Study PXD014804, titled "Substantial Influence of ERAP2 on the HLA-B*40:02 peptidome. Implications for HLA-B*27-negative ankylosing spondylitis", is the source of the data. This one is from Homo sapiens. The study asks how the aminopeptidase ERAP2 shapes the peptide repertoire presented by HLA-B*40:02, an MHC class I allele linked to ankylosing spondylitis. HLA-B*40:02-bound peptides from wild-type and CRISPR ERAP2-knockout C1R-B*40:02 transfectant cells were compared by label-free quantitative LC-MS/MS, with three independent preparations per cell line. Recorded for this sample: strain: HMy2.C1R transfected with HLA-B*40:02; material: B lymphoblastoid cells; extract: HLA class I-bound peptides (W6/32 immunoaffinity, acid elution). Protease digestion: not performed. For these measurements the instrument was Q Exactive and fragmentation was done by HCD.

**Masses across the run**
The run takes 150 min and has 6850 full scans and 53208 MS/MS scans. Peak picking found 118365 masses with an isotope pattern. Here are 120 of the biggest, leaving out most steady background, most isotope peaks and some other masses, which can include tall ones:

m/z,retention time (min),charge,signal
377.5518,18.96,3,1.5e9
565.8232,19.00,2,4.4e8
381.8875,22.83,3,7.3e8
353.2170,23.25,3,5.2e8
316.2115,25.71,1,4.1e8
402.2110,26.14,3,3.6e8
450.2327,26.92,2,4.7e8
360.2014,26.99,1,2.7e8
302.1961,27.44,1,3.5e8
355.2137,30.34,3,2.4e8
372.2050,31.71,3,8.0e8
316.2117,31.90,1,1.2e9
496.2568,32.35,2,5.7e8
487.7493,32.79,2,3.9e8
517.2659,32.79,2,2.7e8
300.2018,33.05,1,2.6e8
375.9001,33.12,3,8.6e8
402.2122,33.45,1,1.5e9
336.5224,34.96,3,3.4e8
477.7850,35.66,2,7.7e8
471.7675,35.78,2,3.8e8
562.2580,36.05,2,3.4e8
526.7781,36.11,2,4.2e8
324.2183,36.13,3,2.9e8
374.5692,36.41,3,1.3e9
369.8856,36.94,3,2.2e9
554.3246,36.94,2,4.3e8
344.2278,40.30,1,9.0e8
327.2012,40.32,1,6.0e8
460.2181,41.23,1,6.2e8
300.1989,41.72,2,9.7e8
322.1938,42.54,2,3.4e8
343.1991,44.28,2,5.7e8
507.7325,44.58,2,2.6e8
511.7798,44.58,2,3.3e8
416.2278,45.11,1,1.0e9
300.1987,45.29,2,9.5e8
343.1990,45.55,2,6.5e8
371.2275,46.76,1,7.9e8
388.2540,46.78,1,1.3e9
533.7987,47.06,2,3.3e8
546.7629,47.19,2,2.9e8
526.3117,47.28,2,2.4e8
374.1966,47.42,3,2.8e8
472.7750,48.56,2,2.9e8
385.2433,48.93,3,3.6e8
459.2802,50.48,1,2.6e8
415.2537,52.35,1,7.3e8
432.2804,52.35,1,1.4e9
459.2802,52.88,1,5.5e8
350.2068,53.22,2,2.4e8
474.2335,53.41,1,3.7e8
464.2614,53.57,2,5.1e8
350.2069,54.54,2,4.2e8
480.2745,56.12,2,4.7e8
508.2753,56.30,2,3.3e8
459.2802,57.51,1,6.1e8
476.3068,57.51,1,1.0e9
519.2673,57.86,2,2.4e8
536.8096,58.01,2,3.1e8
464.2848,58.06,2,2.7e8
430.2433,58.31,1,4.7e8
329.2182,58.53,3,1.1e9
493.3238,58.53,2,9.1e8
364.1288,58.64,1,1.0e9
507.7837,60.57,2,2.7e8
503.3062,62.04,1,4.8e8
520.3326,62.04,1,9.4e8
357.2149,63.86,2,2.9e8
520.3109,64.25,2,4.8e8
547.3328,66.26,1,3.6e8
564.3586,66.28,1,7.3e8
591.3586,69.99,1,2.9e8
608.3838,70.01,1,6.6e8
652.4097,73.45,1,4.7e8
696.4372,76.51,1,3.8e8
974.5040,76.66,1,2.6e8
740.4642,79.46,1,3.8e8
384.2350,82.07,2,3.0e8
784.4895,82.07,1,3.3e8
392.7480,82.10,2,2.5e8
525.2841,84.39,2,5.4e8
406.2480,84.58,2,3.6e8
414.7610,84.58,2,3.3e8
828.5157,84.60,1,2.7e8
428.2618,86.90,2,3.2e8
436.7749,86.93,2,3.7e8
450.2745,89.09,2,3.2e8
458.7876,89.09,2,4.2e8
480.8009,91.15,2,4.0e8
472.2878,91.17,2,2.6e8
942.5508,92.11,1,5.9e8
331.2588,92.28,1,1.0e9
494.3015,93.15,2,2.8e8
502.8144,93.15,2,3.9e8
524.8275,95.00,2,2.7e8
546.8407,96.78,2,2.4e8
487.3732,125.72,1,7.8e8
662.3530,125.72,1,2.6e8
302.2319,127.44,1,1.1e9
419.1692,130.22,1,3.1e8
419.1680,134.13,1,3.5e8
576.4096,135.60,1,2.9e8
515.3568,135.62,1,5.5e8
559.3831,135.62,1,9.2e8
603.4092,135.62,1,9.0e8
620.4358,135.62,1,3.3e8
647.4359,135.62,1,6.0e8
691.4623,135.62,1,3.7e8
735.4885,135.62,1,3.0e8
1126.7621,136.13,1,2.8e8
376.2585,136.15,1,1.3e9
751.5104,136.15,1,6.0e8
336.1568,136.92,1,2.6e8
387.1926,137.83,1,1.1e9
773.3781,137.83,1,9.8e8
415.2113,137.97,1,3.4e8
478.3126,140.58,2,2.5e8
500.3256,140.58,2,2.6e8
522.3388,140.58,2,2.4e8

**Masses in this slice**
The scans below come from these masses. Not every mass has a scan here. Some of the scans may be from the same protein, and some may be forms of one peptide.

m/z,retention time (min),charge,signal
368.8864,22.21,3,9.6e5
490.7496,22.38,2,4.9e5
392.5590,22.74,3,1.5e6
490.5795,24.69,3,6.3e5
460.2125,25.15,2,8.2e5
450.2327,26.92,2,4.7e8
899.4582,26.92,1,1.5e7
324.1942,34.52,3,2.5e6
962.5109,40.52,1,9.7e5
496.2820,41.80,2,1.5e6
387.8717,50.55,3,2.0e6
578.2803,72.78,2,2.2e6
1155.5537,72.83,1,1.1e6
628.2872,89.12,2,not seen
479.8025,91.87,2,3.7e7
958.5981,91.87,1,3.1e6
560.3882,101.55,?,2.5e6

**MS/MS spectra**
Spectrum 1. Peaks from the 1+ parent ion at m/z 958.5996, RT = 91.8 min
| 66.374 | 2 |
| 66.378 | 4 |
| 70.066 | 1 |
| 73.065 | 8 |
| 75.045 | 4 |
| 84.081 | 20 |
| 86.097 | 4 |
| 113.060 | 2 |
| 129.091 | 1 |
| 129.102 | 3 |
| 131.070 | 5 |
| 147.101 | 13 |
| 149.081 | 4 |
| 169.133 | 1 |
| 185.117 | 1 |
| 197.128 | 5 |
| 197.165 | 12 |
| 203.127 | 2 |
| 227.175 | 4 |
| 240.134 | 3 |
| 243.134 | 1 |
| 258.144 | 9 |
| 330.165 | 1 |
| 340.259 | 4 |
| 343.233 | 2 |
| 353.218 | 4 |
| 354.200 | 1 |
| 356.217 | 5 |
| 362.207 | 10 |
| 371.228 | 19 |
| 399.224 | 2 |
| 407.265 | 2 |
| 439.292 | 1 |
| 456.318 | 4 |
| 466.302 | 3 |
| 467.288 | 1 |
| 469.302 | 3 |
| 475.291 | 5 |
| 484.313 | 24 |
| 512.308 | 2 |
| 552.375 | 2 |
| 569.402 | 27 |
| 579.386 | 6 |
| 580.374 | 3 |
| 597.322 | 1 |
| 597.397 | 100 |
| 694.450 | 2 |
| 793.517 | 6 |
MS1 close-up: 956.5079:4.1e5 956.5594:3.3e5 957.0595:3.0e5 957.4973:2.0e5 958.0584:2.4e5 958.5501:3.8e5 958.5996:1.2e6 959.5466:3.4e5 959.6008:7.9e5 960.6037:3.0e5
Assignments: 70.07 imm. P, 84.08 imm. K-NH3, 86.10 imm. L/I, 169.13 internal PV-CO, 197.13 internal PV, 227.18 internal IL, 243.13 internal EI, 258.14 b2, 340.26 internal ILI, 343.23 a3, 356.22 internal EIL, 362.21 y3, 371.23 b3, 456.32 a4, 466.30 b4-H2O, 467.29 b4-NH3, 469.30 internal EILI, 475.29 y4, 484.31 b4, 569.40 a5, 579.39 b5-H2O, 580.37 b5-NH3, 597.40 b5, 694.45 b6, 793.52 b7
Sequence: KEILIPVF, 99%
Protein: ATP-citrate synthase (ACLY, P53396)

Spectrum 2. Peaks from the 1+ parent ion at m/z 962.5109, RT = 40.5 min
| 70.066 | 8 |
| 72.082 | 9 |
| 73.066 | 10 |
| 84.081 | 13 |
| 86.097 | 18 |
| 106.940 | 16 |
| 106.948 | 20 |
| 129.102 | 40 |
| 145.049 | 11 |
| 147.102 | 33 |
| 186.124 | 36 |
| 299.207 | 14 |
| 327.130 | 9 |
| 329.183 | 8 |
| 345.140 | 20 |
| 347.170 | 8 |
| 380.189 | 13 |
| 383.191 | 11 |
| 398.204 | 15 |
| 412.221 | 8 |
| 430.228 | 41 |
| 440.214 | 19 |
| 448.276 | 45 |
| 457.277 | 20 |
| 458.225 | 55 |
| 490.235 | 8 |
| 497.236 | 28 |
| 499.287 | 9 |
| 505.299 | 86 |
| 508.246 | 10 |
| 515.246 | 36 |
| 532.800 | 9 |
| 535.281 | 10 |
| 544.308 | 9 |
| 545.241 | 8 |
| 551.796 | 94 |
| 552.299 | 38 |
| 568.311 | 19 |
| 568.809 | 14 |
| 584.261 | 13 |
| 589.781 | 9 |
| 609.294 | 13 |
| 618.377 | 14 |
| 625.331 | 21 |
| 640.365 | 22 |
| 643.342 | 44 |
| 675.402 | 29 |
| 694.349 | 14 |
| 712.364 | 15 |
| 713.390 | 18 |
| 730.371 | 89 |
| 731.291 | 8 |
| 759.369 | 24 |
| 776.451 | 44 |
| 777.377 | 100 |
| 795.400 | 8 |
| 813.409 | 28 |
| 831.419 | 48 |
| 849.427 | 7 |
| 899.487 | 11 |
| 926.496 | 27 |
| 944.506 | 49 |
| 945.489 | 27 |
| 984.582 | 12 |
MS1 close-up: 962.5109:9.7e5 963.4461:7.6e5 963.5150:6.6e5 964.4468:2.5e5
Assignments: 84.08 imm. K-NH3, 86.10 imm. L/I, 186.12 internal GK, 299.21 internal LGK, 329.18 internal TGLG, 345.14 b4, 430.23 a5, 440.21 b5-H2O, 448.28 y4, 458.23 b5, 497.24 b6-H2O, 505.30 y5, 515.25 b6, 618.38 y6, 625.33 b7-H2O, 643.34 b7, 675.40 y7, 712.36 b8-H2O, 730.37 b8, 776.45 y8, 813.41 b9-H2O, 831.42 b9, 944.51 parent-H2O, 945.49 parent-NH3
Sequence: GETGLGKSTL, 45% or GETGIGKSTL, 45%
The I/L forms fit the peaks equally well.
Protein: Septin-11 (SEPTIN11, Q9NVA2) (or a close relative)

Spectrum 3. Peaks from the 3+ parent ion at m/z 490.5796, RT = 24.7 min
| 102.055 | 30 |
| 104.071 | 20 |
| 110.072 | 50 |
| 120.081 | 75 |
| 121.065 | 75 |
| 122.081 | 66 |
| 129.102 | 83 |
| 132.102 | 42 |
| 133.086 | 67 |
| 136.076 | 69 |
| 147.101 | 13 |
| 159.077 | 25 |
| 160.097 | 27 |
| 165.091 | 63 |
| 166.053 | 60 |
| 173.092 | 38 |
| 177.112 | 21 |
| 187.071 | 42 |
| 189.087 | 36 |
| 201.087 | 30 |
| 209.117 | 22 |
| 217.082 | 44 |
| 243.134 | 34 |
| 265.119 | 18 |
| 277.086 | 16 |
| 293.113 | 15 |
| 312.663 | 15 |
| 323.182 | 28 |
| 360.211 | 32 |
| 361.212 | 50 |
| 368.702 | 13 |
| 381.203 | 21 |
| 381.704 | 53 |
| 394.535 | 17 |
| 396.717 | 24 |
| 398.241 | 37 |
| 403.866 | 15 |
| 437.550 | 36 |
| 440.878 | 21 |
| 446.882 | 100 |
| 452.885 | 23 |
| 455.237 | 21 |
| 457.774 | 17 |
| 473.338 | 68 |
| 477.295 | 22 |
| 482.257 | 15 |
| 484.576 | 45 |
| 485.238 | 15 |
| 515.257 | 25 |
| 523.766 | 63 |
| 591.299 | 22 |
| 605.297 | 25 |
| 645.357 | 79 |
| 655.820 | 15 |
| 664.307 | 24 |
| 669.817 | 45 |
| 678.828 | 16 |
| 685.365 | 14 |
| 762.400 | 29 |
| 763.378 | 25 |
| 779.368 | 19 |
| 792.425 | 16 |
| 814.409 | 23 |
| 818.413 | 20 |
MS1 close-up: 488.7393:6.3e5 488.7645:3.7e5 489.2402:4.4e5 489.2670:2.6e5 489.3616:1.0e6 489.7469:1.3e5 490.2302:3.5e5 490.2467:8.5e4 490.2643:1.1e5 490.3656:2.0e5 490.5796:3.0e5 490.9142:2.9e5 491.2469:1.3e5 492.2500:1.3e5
Assignments: 102.06 imm. E, 110.07 imm. H, 132.10 y1, 136.08 imm. Y, 243.13 y2-H2O, 455.24 b7^2+, 484.58 parent-H2O^3+, 515.26 b4, 523.77 b8^2+, 605.30 b9^2+, 669.82 b10^2+, 818.41 y6
Sequence: REQTHTRHYEL, 99%
Protein: Septin-11 (SEPTIN11, Q9NVA2) (or a close relative)

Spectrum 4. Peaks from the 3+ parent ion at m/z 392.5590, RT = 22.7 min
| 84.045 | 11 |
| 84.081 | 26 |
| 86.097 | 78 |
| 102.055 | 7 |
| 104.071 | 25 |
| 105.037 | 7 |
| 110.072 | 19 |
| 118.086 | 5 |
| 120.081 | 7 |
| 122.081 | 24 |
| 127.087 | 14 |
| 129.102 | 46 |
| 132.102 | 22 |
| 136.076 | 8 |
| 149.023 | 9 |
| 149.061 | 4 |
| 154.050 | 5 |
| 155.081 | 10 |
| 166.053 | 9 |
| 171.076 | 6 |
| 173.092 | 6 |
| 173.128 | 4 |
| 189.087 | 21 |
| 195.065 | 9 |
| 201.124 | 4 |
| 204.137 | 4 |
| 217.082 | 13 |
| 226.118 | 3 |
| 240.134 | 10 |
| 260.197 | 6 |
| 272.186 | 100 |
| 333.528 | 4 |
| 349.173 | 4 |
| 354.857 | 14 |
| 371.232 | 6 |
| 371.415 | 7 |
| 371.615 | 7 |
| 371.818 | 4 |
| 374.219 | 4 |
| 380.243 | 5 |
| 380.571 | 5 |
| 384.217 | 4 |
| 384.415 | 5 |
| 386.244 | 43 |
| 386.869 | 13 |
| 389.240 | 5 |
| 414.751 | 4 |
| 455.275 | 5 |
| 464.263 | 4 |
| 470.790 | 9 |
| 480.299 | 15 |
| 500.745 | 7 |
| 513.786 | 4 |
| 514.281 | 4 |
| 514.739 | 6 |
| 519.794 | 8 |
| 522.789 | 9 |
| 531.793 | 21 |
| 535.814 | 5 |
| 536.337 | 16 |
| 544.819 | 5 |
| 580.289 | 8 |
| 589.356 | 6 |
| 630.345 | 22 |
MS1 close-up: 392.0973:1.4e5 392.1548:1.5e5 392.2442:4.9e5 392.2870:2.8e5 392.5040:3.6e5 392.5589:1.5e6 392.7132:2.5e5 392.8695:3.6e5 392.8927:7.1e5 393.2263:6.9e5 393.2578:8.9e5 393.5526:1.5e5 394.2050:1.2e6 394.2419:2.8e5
Assignments: 84.05 imm. E-H2O, 84.08 imm. K-NH3, 86.10 imm. L/I, 102.06 imm. E, 132.10 y1, 189.09 a2, 217.08 b2, 260.20 y2, 371.23 y3-H2O, 389.24 y3, 480.30 y8^2+, 513.79 b9-H2O^2+, 522.79 b9^2+, 535.81 y9-H2O^2+, 544.82 y9^2+, 589.36 y5
Sequence: SENKKSIEKL, 99%
Protein: Transport and Golgi organization protein 1 homolog (MIA3, Q5JRA6)

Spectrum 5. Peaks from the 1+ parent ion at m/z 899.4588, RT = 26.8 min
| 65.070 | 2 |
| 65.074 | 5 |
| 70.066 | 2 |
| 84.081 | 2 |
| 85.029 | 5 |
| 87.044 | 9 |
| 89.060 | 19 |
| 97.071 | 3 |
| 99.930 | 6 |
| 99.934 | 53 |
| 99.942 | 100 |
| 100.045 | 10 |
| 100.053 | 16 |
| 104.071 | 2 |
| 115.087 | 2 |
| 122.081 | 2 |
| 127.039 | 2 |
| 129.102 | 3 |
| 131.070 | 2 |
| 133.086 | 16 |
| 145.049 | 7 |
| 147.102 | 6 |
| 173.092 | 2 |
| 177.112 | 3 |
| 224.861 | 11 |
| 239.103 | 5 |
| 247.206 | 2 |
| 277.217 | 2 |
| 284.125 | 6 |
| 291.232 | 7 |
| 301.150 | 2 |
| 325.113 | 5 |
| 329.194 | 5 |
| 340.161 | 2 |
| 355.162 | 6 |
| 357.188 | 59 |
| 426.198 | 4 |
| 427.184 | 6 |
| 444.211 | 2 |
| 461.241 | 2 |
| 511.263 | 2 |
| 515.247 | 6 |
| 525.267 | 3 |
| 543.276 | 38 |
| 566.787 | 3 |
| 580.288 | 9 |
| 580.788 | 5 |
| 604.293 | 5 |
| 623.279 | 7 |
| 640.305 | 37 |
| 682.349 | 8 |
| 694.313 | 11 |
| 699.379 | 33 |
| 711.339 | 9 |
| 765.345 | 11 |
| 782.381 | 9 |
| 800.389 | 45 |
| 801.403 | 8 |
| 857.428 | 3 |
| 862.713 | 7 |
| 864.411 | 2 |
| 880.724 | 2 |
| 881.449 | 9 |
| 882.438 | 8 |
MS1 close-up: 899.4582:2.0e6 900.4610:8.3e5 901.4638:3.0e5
Assignments: 70.07 imm. P, 173.09 a2, 284.13 internal PGE, 329.19 a3, 355.16 internal PGEA, 357.19 b3, 426.20 internal PGEAA, 511.26 b5, 525.27 y6-H2O, 543.28 y6, 623.28 b6-NH3, 640.31 b6, 682.35 y7-NH3, 694.31 b7-NH3, 699.38 y7, 711.34 b7, 765.35 b8-NH3, 782.38 b8, 881.45 parent-H2O, 882.44 parent-NH3
Sequence: AERPGEAAV, 99%
Protein: Myristoylated alanine-rich C-kinase substrate (MARCKS, P29966)

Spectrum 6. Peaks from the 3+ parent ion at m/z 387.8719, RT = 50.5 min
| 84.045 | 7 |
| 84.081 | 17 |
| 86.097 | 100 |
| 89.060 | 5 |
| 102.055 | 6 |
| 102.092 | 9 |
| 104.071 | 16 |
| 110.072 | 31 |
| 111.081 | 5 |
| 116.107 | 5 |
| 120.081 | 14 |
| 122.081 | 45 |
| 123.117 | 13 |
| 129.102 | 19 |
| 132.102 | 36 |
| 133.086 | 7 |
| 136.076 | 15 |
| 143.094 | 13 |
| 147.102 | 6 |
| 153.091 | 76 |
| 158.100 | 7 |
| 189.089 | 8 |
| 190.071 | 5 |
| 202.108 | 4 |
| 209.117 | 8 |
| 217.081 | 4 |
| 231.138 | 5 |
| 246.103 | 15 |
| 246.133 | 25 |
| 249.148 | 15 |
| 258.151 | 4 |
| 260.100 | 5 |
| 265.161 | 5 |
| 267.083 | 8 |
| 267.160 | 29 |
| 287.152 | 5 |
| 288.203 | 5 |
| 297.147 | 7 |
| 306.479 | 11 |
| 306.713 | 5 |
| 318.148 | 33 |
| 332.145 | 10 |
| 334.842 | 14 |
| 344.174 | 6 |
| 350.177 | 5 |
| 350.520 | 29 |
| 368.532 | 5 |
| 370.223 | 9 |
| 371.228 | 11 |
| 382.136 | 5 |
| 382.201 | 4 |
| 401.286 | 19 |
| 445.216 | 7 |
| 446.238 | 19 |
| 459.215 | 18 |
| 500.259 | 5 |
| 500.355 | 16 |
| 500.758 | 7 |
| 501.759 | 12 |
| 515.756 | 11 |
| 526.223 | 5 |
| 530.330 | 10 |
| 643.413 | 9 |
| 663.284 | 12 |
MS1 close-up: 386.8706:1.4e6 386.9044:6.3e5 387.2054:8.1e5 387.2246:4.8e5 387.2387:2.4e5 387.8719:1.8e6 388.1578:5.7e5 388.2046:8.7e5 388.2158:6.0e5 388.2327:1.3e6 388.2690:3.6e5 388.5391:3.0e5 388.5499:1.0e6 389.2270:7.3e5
Assignments: 84.05 imm. E-H2O, 86.10 imm. L/I, 102.06 imm. E, 110.07 imm. H, 132.10 y1, 260.10 b4^2+, 382.14 b3, 459.22 b7^2+, 515.76 b8^2+, 530.33 y4, 643.41 y5
Sequence: HEDHLRELL, 99%
Protein: Myosin regulatory light polypeptide 9 (MYL9, P24844)

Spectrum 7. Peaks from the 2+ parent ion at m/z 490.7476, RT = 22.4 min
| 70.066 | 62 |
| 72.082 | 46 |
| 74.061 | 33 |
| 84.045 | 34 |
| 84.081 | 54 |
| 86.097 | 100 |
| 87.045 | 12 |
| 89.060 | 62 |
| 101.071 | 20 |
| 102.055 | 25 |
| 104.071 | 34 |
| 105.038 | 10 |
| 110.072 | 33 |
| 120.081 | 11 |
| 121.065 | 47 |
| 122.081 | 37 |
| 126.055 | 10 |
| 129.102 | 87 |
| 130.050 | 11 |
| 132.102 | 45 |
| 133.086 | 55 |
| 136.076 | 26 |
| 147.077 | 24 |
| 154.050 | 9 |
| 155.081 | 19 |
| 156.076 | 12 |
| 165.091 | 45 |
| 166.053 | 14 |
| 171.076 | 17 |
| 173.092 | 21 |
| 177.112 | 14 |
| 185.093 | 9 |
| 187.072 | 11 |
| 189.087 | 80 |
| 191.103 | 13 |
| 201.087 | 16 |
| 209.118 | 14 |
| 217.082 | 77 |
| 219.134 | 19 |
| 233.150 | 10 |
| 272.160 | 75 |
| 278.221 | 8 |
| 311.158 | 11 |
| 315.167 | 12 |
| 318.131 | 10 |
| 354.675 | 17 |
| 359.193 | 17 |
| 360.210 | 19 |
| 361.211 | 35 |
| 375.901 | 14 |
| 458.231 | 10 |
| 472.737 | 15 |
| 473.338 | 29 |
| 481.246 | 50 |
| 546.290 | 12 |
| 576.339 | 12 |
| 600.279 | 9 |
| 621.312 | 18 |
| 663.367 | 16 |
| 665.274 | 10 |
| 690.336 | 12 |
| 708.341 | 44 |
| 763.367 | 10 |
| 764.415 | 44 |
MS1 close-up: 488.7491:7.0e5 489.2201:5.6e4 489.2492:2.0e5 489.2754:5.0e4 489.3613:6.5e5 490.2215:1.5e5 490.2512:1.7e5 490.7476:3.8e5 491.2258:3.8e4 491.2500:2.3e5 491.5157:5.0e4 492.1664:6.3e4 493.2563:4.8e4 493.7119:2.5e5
Assignments: 74.06 imm. T, 84.05 imm. E-H2O, 84.08 imm. K-NH3, 86.10 imm. L/I, 101.07 imm. Q, 102.06 imm. E, 132.10 y1, 189.09 a2, 217.08 b2, 219.13 y2, 318.13 b3, 576.34 y5, 663.37 y6, 764.42 y7
Sequence: SETSTKQSL, 98%
Protein: C2 domain-containing protein 3 (C2CD3, Q4AC94)

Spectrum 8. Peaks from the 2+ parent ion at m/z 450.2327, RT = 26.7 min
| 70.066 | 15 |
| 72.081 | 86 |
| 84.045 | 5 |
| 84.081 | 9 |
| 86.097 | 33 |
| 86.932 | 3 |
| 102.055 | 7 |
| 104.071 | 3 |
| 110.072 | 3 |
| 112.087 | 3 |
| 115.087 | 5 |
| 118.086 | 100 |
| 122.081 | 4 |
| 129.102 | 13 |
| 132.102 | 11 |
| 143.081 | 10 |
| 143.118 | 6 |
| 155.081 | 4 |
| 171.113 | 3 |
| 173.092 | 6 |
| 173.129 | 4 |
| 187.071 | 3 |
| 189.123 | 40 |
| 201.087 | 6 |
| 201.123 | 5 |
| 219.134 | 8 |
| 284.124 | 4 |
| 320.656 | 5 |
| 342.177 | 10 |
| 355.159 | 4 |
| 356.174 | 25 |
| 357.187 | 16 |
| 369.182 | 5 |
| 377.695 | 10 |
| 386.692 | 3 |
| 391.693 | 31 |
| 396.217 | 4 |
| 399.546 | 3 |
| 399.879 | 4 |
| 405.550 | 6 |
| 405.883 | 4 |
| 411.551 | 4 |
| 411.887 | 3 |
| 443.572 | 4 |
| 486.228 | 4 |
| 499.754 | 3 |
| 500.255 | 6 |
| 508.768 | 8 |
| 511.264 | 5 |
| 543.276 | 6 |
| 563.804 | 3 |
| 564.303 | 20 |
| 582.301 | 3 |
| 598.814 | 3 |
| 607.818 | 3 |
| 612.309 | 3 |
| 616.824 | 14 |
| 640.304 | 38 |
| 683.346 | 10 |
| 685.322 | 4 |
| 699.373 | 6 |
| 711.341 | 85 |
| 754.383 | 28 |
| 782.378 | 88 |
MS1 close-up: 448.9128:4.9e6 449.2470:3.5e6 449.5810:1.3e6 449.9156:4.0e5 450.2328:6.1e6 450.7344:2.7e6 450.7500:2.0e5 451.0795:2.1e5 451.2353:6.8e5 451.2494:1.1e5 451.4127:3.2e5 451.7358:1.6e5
The same neutral mass as scan 5, at another charge and at about the same time. The peaks in common include that scan's b3, b5, b6, b7, b8, y6 and y7.
Assignments: 70.07 imm. P, 72.08 imm. V, 84.05 imm. E-H2O, 102.06 imm. E, 112.09 imm. R-NH3, 115.09 internal AA-CO, 118.09 y1, 143.08 internal AA, 155.08 internal PG, 171.11 y2-H2O, 173.09 a2, 187.07 internal GE, 189.12 y2, 201.09 b2, 284.12 internal PGE, 320.66 b6^2+, 355.16 internal PGEA, 356.17 b7^2+, 357.19 b3, 391.69 b8^2+, 511.26 b5, 543.28 y6, 612.31 a6, 640.30 b6, 683.35 a7, 699.37 y7, 711.34 b7, 754.38 a8, 782.38 b8
Sequence: AERPGEAAV, 99%
Protein: Myristoylated alanine-rich C-kinase substrate (MARCKS, P29966)

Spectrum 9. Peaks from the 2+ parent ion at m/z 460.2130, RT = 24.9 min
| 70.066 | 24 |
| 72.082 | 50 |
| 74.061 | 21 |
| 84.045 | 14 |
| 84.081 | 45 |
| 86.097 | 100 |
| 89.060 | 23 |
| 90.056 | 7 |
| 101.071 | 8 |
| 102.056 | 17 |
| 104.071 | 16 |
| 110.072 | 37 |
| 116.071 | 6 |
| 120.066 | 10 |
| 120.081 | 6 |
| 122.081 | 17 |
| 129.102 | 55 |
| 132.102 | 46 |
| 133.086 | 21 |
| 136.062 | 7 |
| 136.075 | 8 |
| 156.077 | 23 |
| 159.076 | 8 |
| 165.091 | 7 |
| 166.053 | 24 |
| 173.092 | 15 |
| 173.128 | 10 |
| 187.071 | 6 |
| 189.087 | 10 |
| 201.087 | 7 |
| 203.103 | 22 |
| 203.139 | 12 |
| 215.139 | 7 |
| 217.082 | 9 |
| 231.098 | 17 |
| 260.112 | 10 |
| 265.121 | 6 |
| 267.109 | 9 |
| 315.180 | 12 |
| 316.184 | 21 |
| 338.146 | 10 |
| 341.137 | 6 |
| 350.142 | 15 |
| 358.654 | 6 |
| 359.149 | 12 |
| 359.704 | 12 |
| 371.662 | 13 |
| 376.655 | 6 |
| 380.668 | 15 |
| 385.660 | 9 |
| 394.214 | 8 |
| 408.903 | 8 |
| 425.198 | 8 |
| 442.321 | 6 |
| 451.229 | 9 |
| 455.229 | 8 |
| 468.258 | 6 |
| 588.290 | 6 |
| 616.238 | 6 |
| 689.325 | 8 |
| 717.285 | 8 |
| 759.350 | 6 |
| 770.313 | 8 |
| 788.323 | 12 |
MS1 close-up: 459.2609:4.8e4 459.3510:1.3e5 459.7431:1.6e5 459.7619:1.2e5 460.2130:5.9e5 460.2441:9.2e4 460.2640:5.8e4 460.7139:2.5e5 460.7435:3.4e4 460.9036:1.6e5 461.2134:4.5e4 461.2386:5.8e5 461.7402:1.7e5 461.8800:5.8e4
Assignments: 74.06 a1, 84.05 imm. E-H2O, 86.10 imm. L/I, 102.06 imm. E, 110.07 imm. H, 132.10 y1, 203.10 a2, 203.14 y2, 231.10 b2, 350.14 b6-H2O^2+, 359.15 b6^2+, 385.66 b7-H2O^2+, 451.23 y4, 588.29 y5, 616.24 b5, 689.33 y6, 717.29 b6, 770.31 b7-H2O, 788.32 b7
Sequence: TETHM(ox)TAI, 99%
Protein: ATP-citrate synthase (ACLY, P53396)

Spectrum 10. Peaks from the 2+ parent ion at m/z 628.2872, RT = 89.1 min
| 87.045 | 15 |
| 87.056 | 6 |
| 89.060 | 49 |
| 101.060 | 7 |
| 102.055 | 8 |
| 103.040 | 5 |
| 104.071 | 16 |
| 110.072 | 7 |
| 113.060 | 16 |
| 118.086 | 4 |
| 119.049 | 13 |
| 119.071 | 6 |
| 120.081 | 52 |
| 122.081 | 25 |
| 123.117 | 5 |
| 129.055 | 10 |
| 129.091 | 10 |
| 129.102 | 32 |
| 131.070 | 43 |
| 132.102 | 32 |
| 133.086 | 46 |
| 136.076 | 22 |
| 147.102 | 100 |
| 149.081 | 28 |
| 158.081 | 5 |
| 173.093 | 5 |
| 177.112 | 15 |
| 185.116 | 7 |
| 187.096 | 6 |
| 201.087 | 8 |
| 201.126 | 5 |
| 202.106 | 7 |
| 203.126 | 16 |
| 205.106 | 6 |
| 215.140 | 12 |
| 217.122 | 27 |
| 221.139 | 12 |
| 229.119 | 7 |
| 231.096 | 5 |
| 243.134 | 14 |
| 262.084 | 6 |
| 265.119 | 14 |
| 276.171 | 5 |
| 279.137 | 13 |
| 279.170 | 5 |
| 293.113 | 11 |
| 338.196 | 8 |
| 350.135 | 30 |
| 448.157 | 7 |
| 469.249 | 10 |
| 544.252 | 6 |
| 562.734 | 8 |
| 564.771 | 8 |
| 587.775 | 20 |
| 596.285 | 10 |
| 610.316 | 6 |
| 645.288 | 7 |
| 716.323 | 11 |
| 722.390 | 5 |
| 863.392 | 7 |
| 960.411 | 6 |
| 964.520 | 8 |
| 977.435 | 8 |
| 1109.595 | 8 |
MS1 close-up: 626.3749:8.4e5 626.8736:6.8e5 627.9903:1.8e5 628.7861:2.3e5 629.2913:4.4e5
Assignments: 87.06 imm. N, 102.06 imm. E, 120.08 imm. F, 132.10 y1, 215.14 y2-CH4SO, 279.14 y2, 562.73 b9^2+, 596.29 parent-CH4SO^2+, 645.29 b5, 716.32 b6, 863.39 b7, 960.41 b8-NH3, 977.44 b8
Sequence: (pyro)-QEFKEAFNM(ox)I, 99%
Protein: Myosin regulatory light polypeptide 9 (MYL9, P24844) (or a close relative)

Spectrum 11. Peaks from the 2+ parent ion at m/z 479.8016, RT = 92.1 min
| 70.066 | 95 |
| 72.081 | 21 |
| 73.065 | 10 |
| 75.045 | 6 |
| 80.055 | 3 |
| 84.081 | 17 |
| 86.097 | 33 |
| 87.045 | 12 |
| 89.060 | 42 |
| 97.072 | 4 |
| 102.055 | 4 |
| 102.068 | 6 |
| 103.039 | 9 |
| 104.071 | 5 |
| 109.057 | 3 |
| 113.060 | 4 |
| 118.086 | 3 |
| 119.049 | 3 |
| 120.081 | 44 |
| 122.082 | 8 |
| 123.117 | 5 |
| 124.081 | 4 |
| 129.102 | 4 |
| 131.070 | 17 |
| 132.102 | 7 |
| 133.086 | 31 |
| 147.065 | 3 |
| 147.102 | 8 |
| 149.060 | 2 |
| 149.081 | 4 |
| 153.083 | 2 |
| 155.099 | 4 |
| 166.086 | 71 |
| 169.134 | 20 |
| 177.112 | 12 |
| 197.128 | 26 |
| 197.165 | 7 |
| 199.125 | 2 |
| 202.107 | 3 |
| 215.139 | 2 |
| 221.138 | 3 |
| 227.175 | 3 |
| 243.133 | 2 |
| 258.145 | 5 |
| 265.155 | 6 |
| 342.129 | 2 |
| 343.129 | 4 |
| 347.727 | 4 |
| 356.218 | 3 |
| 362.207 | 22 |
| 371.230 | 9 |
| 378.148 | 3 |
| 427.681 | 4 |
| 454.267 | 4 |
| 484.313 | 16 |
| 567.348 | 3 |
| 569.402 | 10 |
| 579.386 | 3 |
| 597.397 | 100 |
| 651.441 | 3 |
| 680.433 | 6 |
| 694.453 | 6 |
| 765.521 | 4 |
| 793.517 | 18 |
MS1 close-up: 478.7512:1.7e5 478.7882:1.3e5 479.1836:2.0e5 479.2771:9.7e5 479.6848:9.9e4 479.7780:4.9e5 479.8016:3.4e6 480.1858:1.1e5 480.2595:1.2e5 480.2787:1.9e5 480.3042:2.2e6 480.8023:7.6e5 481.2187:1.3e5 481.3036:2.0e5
The same neutral mass as scan 1, at another charge and at about the same time. The peaks in common include scan 1's b2, b3, b4, b5, b6, b7 and y3.
Assignments: 70.07 imm. P, 72.08 imm. V, 84.08 imm. K-NH3, 86.10 imm. L/I, 102.06 imm. E, 120.08 imm. F, 166.09 y1, 169.13 internal PV-CO, 197.13 internal PV, 215.14 internal EI-CO, 227.18 internal IL, 243.13 internal EI, 258.15 b2, 265.16 y2, 347.73 b6^2+, 356.22 internal EIL, 362.21 y3, 371.23 b3, 484.31 b4, 569.40 a5, 579.39 b5-H2O, 597.40 b5, 694.45 b6, 765.52 a7, 793.52 b7
Sequence: KEILIPVF, 99%
Protein: ATP-citrate synthase (ACLY, P53396)

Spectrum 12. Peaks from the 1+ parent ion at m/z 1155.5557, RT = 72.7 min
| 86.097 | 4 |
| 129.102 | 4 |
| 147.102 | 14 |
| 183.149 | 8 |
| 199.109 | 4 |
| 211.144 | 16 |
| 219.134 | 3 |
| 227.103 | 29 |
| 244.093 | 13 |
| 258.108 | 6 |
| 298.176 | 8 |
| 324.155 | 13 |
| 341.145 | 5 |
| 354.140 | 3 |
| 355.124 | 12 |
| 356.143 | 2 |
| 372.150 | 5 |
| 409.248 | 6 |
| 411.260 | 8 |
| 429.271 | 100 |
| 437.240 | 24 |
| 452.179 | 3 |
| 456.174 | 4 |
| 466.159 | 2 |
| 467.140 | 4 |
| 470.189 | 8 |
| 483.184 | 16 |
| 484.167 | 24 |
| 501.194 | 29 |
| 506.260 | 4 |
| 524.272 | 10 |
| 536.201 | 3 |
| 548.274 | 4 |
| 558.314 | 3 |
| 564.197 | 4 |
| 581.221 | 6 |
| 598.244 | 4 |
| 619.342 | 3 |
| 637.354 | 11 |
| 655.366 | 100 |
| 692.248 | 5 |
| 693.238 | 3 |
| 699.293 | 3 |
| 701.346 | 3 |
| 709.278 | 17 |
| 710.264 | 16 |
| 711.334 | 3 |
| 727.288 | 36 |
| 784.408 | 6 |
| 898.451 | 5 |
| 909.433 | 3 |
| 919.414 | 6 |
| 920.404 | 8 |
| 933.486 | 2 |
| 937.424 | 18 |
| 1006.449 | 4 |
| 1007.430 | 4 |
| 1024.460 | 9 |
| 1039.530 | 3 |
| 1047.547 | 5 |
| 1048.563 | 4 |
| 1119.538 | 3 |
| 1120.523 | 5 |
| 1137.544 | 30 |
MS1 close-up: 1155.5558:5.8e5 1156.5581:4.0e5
Assignments: 86.10 imm. L/I, 183.15 internal PL-CO, 199.11 internal EP-CO, 211.14 internal PL, 219.13 y2, 227.10 internal EP, 244.09 internal EN, 258.11 b2, 298.18 internal PLS, 324.16 internal PEP, 341.15 internal NEP, 356.14 internal EPE, 372.15 b3, 411.26 y4-H2O, 429.27 y4, 437.24 internal PEPL, 470.19 internal ENEP, 501.19 b4, 524.27 internal PEPLS, 558.31 y5, 581.22 b5-NH3, 598.24 b5, 637.35 y6-H2O, 655.37 y6, 699.29 a6, 709.28 b6-H2O, 710.26 b6-NH3, 727.29 b6, 784.41 y7, 898.45 y8, 909.43 a8, 919.41 b8-H2O, 920.40 b8-NH3, 937.42 b8, 1006.45 b9-H2O, 1007.43 b9-NH3, 1024.46 b9, 1137.54 parent-H2O
Sequence: QENEPEPLSL, 99%
Protein: SAM domain-containing protein SAMSN-1 (SAMSN1, Q9NSI8)

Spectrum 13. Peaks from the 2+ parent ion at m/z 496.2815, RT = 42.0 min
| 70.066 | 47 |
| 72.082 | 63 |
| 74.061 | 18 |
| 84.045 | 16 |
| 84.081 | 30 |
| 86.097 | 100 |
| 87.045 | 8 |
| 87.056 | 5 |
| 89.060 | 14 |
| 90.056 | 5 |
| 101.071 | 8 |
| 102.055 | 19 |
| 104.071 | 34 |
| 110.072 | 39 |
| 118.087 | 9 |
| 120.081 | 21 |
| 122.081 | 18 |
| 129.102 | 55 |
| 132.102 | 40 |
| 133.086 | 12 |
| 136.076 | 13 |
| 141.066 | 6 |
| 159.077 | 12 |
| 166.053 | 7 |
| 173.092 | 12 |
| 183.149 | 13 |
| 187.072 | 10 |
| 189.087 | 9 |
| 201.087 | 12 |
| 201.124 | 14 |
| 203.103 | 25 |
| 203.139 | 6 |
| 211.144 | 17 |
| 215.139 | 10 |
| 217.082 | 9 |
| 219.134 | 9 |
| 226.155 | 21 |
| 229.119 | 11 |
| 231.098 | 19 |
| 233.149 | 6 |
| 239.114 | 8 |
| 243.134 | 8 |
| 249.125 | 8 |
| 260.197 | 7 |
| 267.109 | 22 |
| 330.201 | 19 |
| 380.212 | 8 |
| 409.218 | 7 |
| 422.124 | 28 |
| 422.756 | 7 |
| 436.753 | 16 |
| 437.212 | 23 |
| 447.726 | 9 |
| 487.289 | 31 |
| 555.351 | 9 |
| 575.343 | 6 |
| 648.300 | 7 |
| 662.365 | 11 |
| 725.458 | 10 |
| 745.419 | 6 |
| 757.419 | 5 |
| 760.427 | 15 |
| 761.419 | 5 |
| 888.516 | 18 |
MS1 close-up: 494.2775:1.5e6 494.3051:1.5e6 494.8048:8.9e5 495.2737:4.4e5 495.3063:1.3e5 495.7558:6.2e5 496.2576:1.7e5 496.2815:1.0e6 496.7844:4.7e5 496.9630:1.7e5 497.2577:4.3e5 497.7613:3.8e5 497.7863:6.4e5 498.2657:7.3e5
Assignments: 70.07 imm. P, 74.06 imm. T, 84.05 imm. E-H2O, 84.08 imm. K-NH3, 86.10 imm. L/I, 102.06 y1-H2O, 110.07 imm. H, 215.14 y2-H2O, 233.15 y2, 239.11 a2, 267.11 b2, 330.20 y3, 380.21 b7^2+, 409.22 a4, 436.75 b8^2+, 437.21 b4, 555.35 y5, 662.37 b6, 725.46 y7
Sequence: HEGLPKPLT, 99%
Protein: HLA class I histocompatibility antigen, B alpha chain (HLA-B, P01889) (or a close relative)

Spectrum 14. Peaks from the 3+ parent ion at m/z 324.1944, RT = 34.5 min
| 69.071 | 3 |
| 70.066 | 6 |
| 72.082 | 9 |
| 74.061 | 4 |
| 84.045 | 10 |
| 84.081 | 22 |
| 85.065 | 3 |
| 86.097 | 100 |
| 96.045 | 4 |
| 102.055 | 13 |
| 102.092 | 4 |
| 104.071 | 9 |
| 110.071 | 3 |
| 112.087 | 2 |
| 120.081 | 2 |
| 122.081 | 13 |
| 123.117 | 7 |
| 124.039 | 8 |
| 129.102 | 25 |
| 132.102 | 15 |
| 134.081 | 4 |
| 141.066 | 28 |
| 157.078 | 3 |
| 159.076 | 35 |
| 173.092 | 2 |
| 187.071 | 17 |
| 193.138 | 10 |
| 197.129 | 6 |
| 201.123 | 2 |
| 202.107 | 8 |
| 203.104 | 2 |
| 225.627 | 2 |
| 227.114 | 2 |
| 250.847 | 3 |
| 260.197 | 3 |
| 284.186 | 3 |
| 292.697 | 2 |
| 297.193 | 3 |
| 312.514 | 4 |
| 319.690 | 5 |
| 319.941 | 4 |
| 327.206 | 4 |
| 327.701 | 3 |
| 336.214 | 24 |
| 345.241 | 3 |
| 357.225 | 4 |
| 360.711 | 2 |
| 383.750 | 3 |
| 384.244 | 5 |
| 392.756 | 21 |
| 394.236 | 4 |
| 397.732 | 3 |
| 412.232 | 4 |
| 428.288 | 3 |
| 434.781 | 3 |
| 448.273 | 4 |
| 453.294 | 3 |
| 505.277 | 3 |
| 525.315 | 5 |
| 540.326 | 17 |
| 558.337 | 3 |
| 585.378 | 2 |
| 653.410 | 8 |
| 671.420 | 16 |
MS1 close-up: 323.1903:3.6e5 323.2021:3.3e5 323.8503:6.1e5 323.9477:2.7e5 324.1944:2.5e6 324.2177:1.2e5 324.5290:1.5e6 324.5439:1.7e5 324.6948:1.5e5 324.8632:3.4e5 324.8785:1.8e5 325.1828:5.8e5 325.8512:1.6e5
Assignments: none
Sequence: none found

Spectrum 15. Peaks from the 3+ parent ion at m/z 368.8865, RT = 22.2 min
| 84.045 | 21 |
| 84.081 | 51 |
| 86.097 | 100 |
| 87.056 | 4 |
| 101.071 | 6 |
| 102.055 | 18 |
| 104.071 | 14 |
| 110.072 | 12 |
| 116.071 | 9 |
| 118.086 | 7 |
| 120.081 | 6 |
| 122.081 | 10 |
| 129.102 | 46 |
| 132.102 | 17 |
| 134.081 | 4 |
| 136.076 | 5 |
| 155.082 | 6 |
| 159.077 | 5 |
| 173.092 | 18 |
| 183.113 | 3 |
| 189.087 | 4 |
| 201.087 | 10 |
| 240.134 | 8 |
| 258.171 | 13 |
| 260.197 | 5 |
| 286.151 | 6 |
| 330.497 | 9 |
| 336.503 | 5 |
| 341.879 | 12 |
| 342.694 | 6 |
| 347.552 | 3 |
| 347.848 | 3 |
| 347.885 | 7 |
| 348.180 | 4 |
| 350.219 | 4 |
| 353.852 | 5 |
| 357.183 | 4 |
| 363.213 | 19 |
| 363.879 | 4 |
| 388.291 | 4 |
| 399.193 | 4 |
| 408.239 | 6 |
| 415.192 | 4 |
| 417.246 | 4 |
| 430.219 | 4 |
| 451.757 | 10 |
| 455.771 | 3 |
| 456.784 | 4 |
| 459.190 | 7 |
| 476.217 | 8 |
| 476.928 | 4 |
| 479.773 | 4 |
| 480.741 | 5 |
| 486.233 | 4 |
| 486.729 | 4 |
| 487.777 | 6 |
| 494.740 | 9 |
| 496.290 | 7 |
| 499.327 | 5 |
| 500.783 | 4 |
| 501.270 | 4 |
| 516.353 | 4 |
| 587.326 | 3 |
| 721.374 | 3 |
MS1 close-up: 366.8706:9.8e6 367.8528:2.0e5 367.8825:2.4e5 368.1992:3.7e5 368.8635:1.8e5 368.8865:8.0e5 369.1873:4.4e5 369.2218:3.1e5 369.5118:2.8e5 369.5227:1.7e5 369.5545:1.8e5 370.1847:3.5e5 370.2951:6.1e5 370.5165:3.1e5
Assignments: 84.05 imm. E-H2O, 84.08 imm. K-NH3, 86.10 imm. L/I, 101.07 imm. Q, 102.06 imm. E, 132.10 y1, 240.13 b2-H2O, 260.20 y2, 286.15 b5-H2O^2+, 347.55 parent-CH4SO^3+, 363.21 parent-NH3^3+, 388.29 y3, 459.19 b4-NH3, 476.22 b4, 479.77 y8-H2O^2+, 499.33 y4-NH3, 516.35 y4
Sequence: KEM(ox)ALQKKL, 99%
Protein: Transport and Golgi organization protein 1 homolog (MIA3, Q5JRA6)

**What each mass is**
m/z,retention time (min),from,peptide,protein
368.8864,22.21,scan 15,KEM(ox)ALQKKL,MIA3
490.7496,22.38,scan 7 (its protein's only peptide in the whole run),SETSTKQSL,C2CD3 (rests on one peptide)
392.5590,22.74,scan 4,SENKKSIEKL,MIA3
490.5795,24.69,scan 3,REQTHTRHYEL,SEPTIN11 (or a close relative)
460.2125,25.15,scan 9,TETHM(ox)TAI,ACLY
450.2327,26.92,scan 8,AERPGEAAV,MARCKS
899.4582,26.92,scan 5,AERPGEAAV,MARCKS
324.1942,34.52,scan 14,not assigned,-
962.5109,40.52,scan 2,GETGLGKSTL (I or L uncertain),SEPTIN11 (or a close relative)
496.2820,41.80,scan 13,HEGLPKPLT,HLA-B (or a close relative)
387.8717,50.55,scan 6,HEDHLRELL,MYL9
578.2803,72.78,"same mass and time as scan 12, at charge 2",QENEPEPLSL,SAMSN1
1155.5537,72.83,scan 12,QENEPEPLSL,SAMSN1
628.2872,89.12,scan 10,(pyro)-QEFKEAFNM(ox)I,MYL9 (or a close relative)
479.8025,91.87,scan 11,KEILIPVF,ACLY
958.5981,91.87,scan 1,KEILIPVF,ACLY
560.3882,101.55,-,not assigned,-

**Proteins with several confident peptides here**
- Scans 1, 9 and 11: 2 peptides of ATP-citrate synthase (ACLY, P53396). These scans cover residues 407-414 and 546-553 of its 1101 residues.
- Scans 2 and 3: 2 peptides of Septin-11 (SEPTIN11, Q9NVA2). These scans cover residues 48-57 and 286-296 of its 429 residues. Each could also come from a close relative.
- Scans 4 and 15: 2 peptides of Transport and Golgi organization protein 1 homolog (MIA3, Q5JRA6). These scans cover residues 1305-1314 and 1530-1538 of its 1907 residues.
- Scans 6 and 10: 2 peptides of Myosin regulatory light polypeptide 9 (MYL9, P24844). These scans cover residues 32-41 and 119-127 of its 172 residues. 1 of the peptides could also come from a close relative.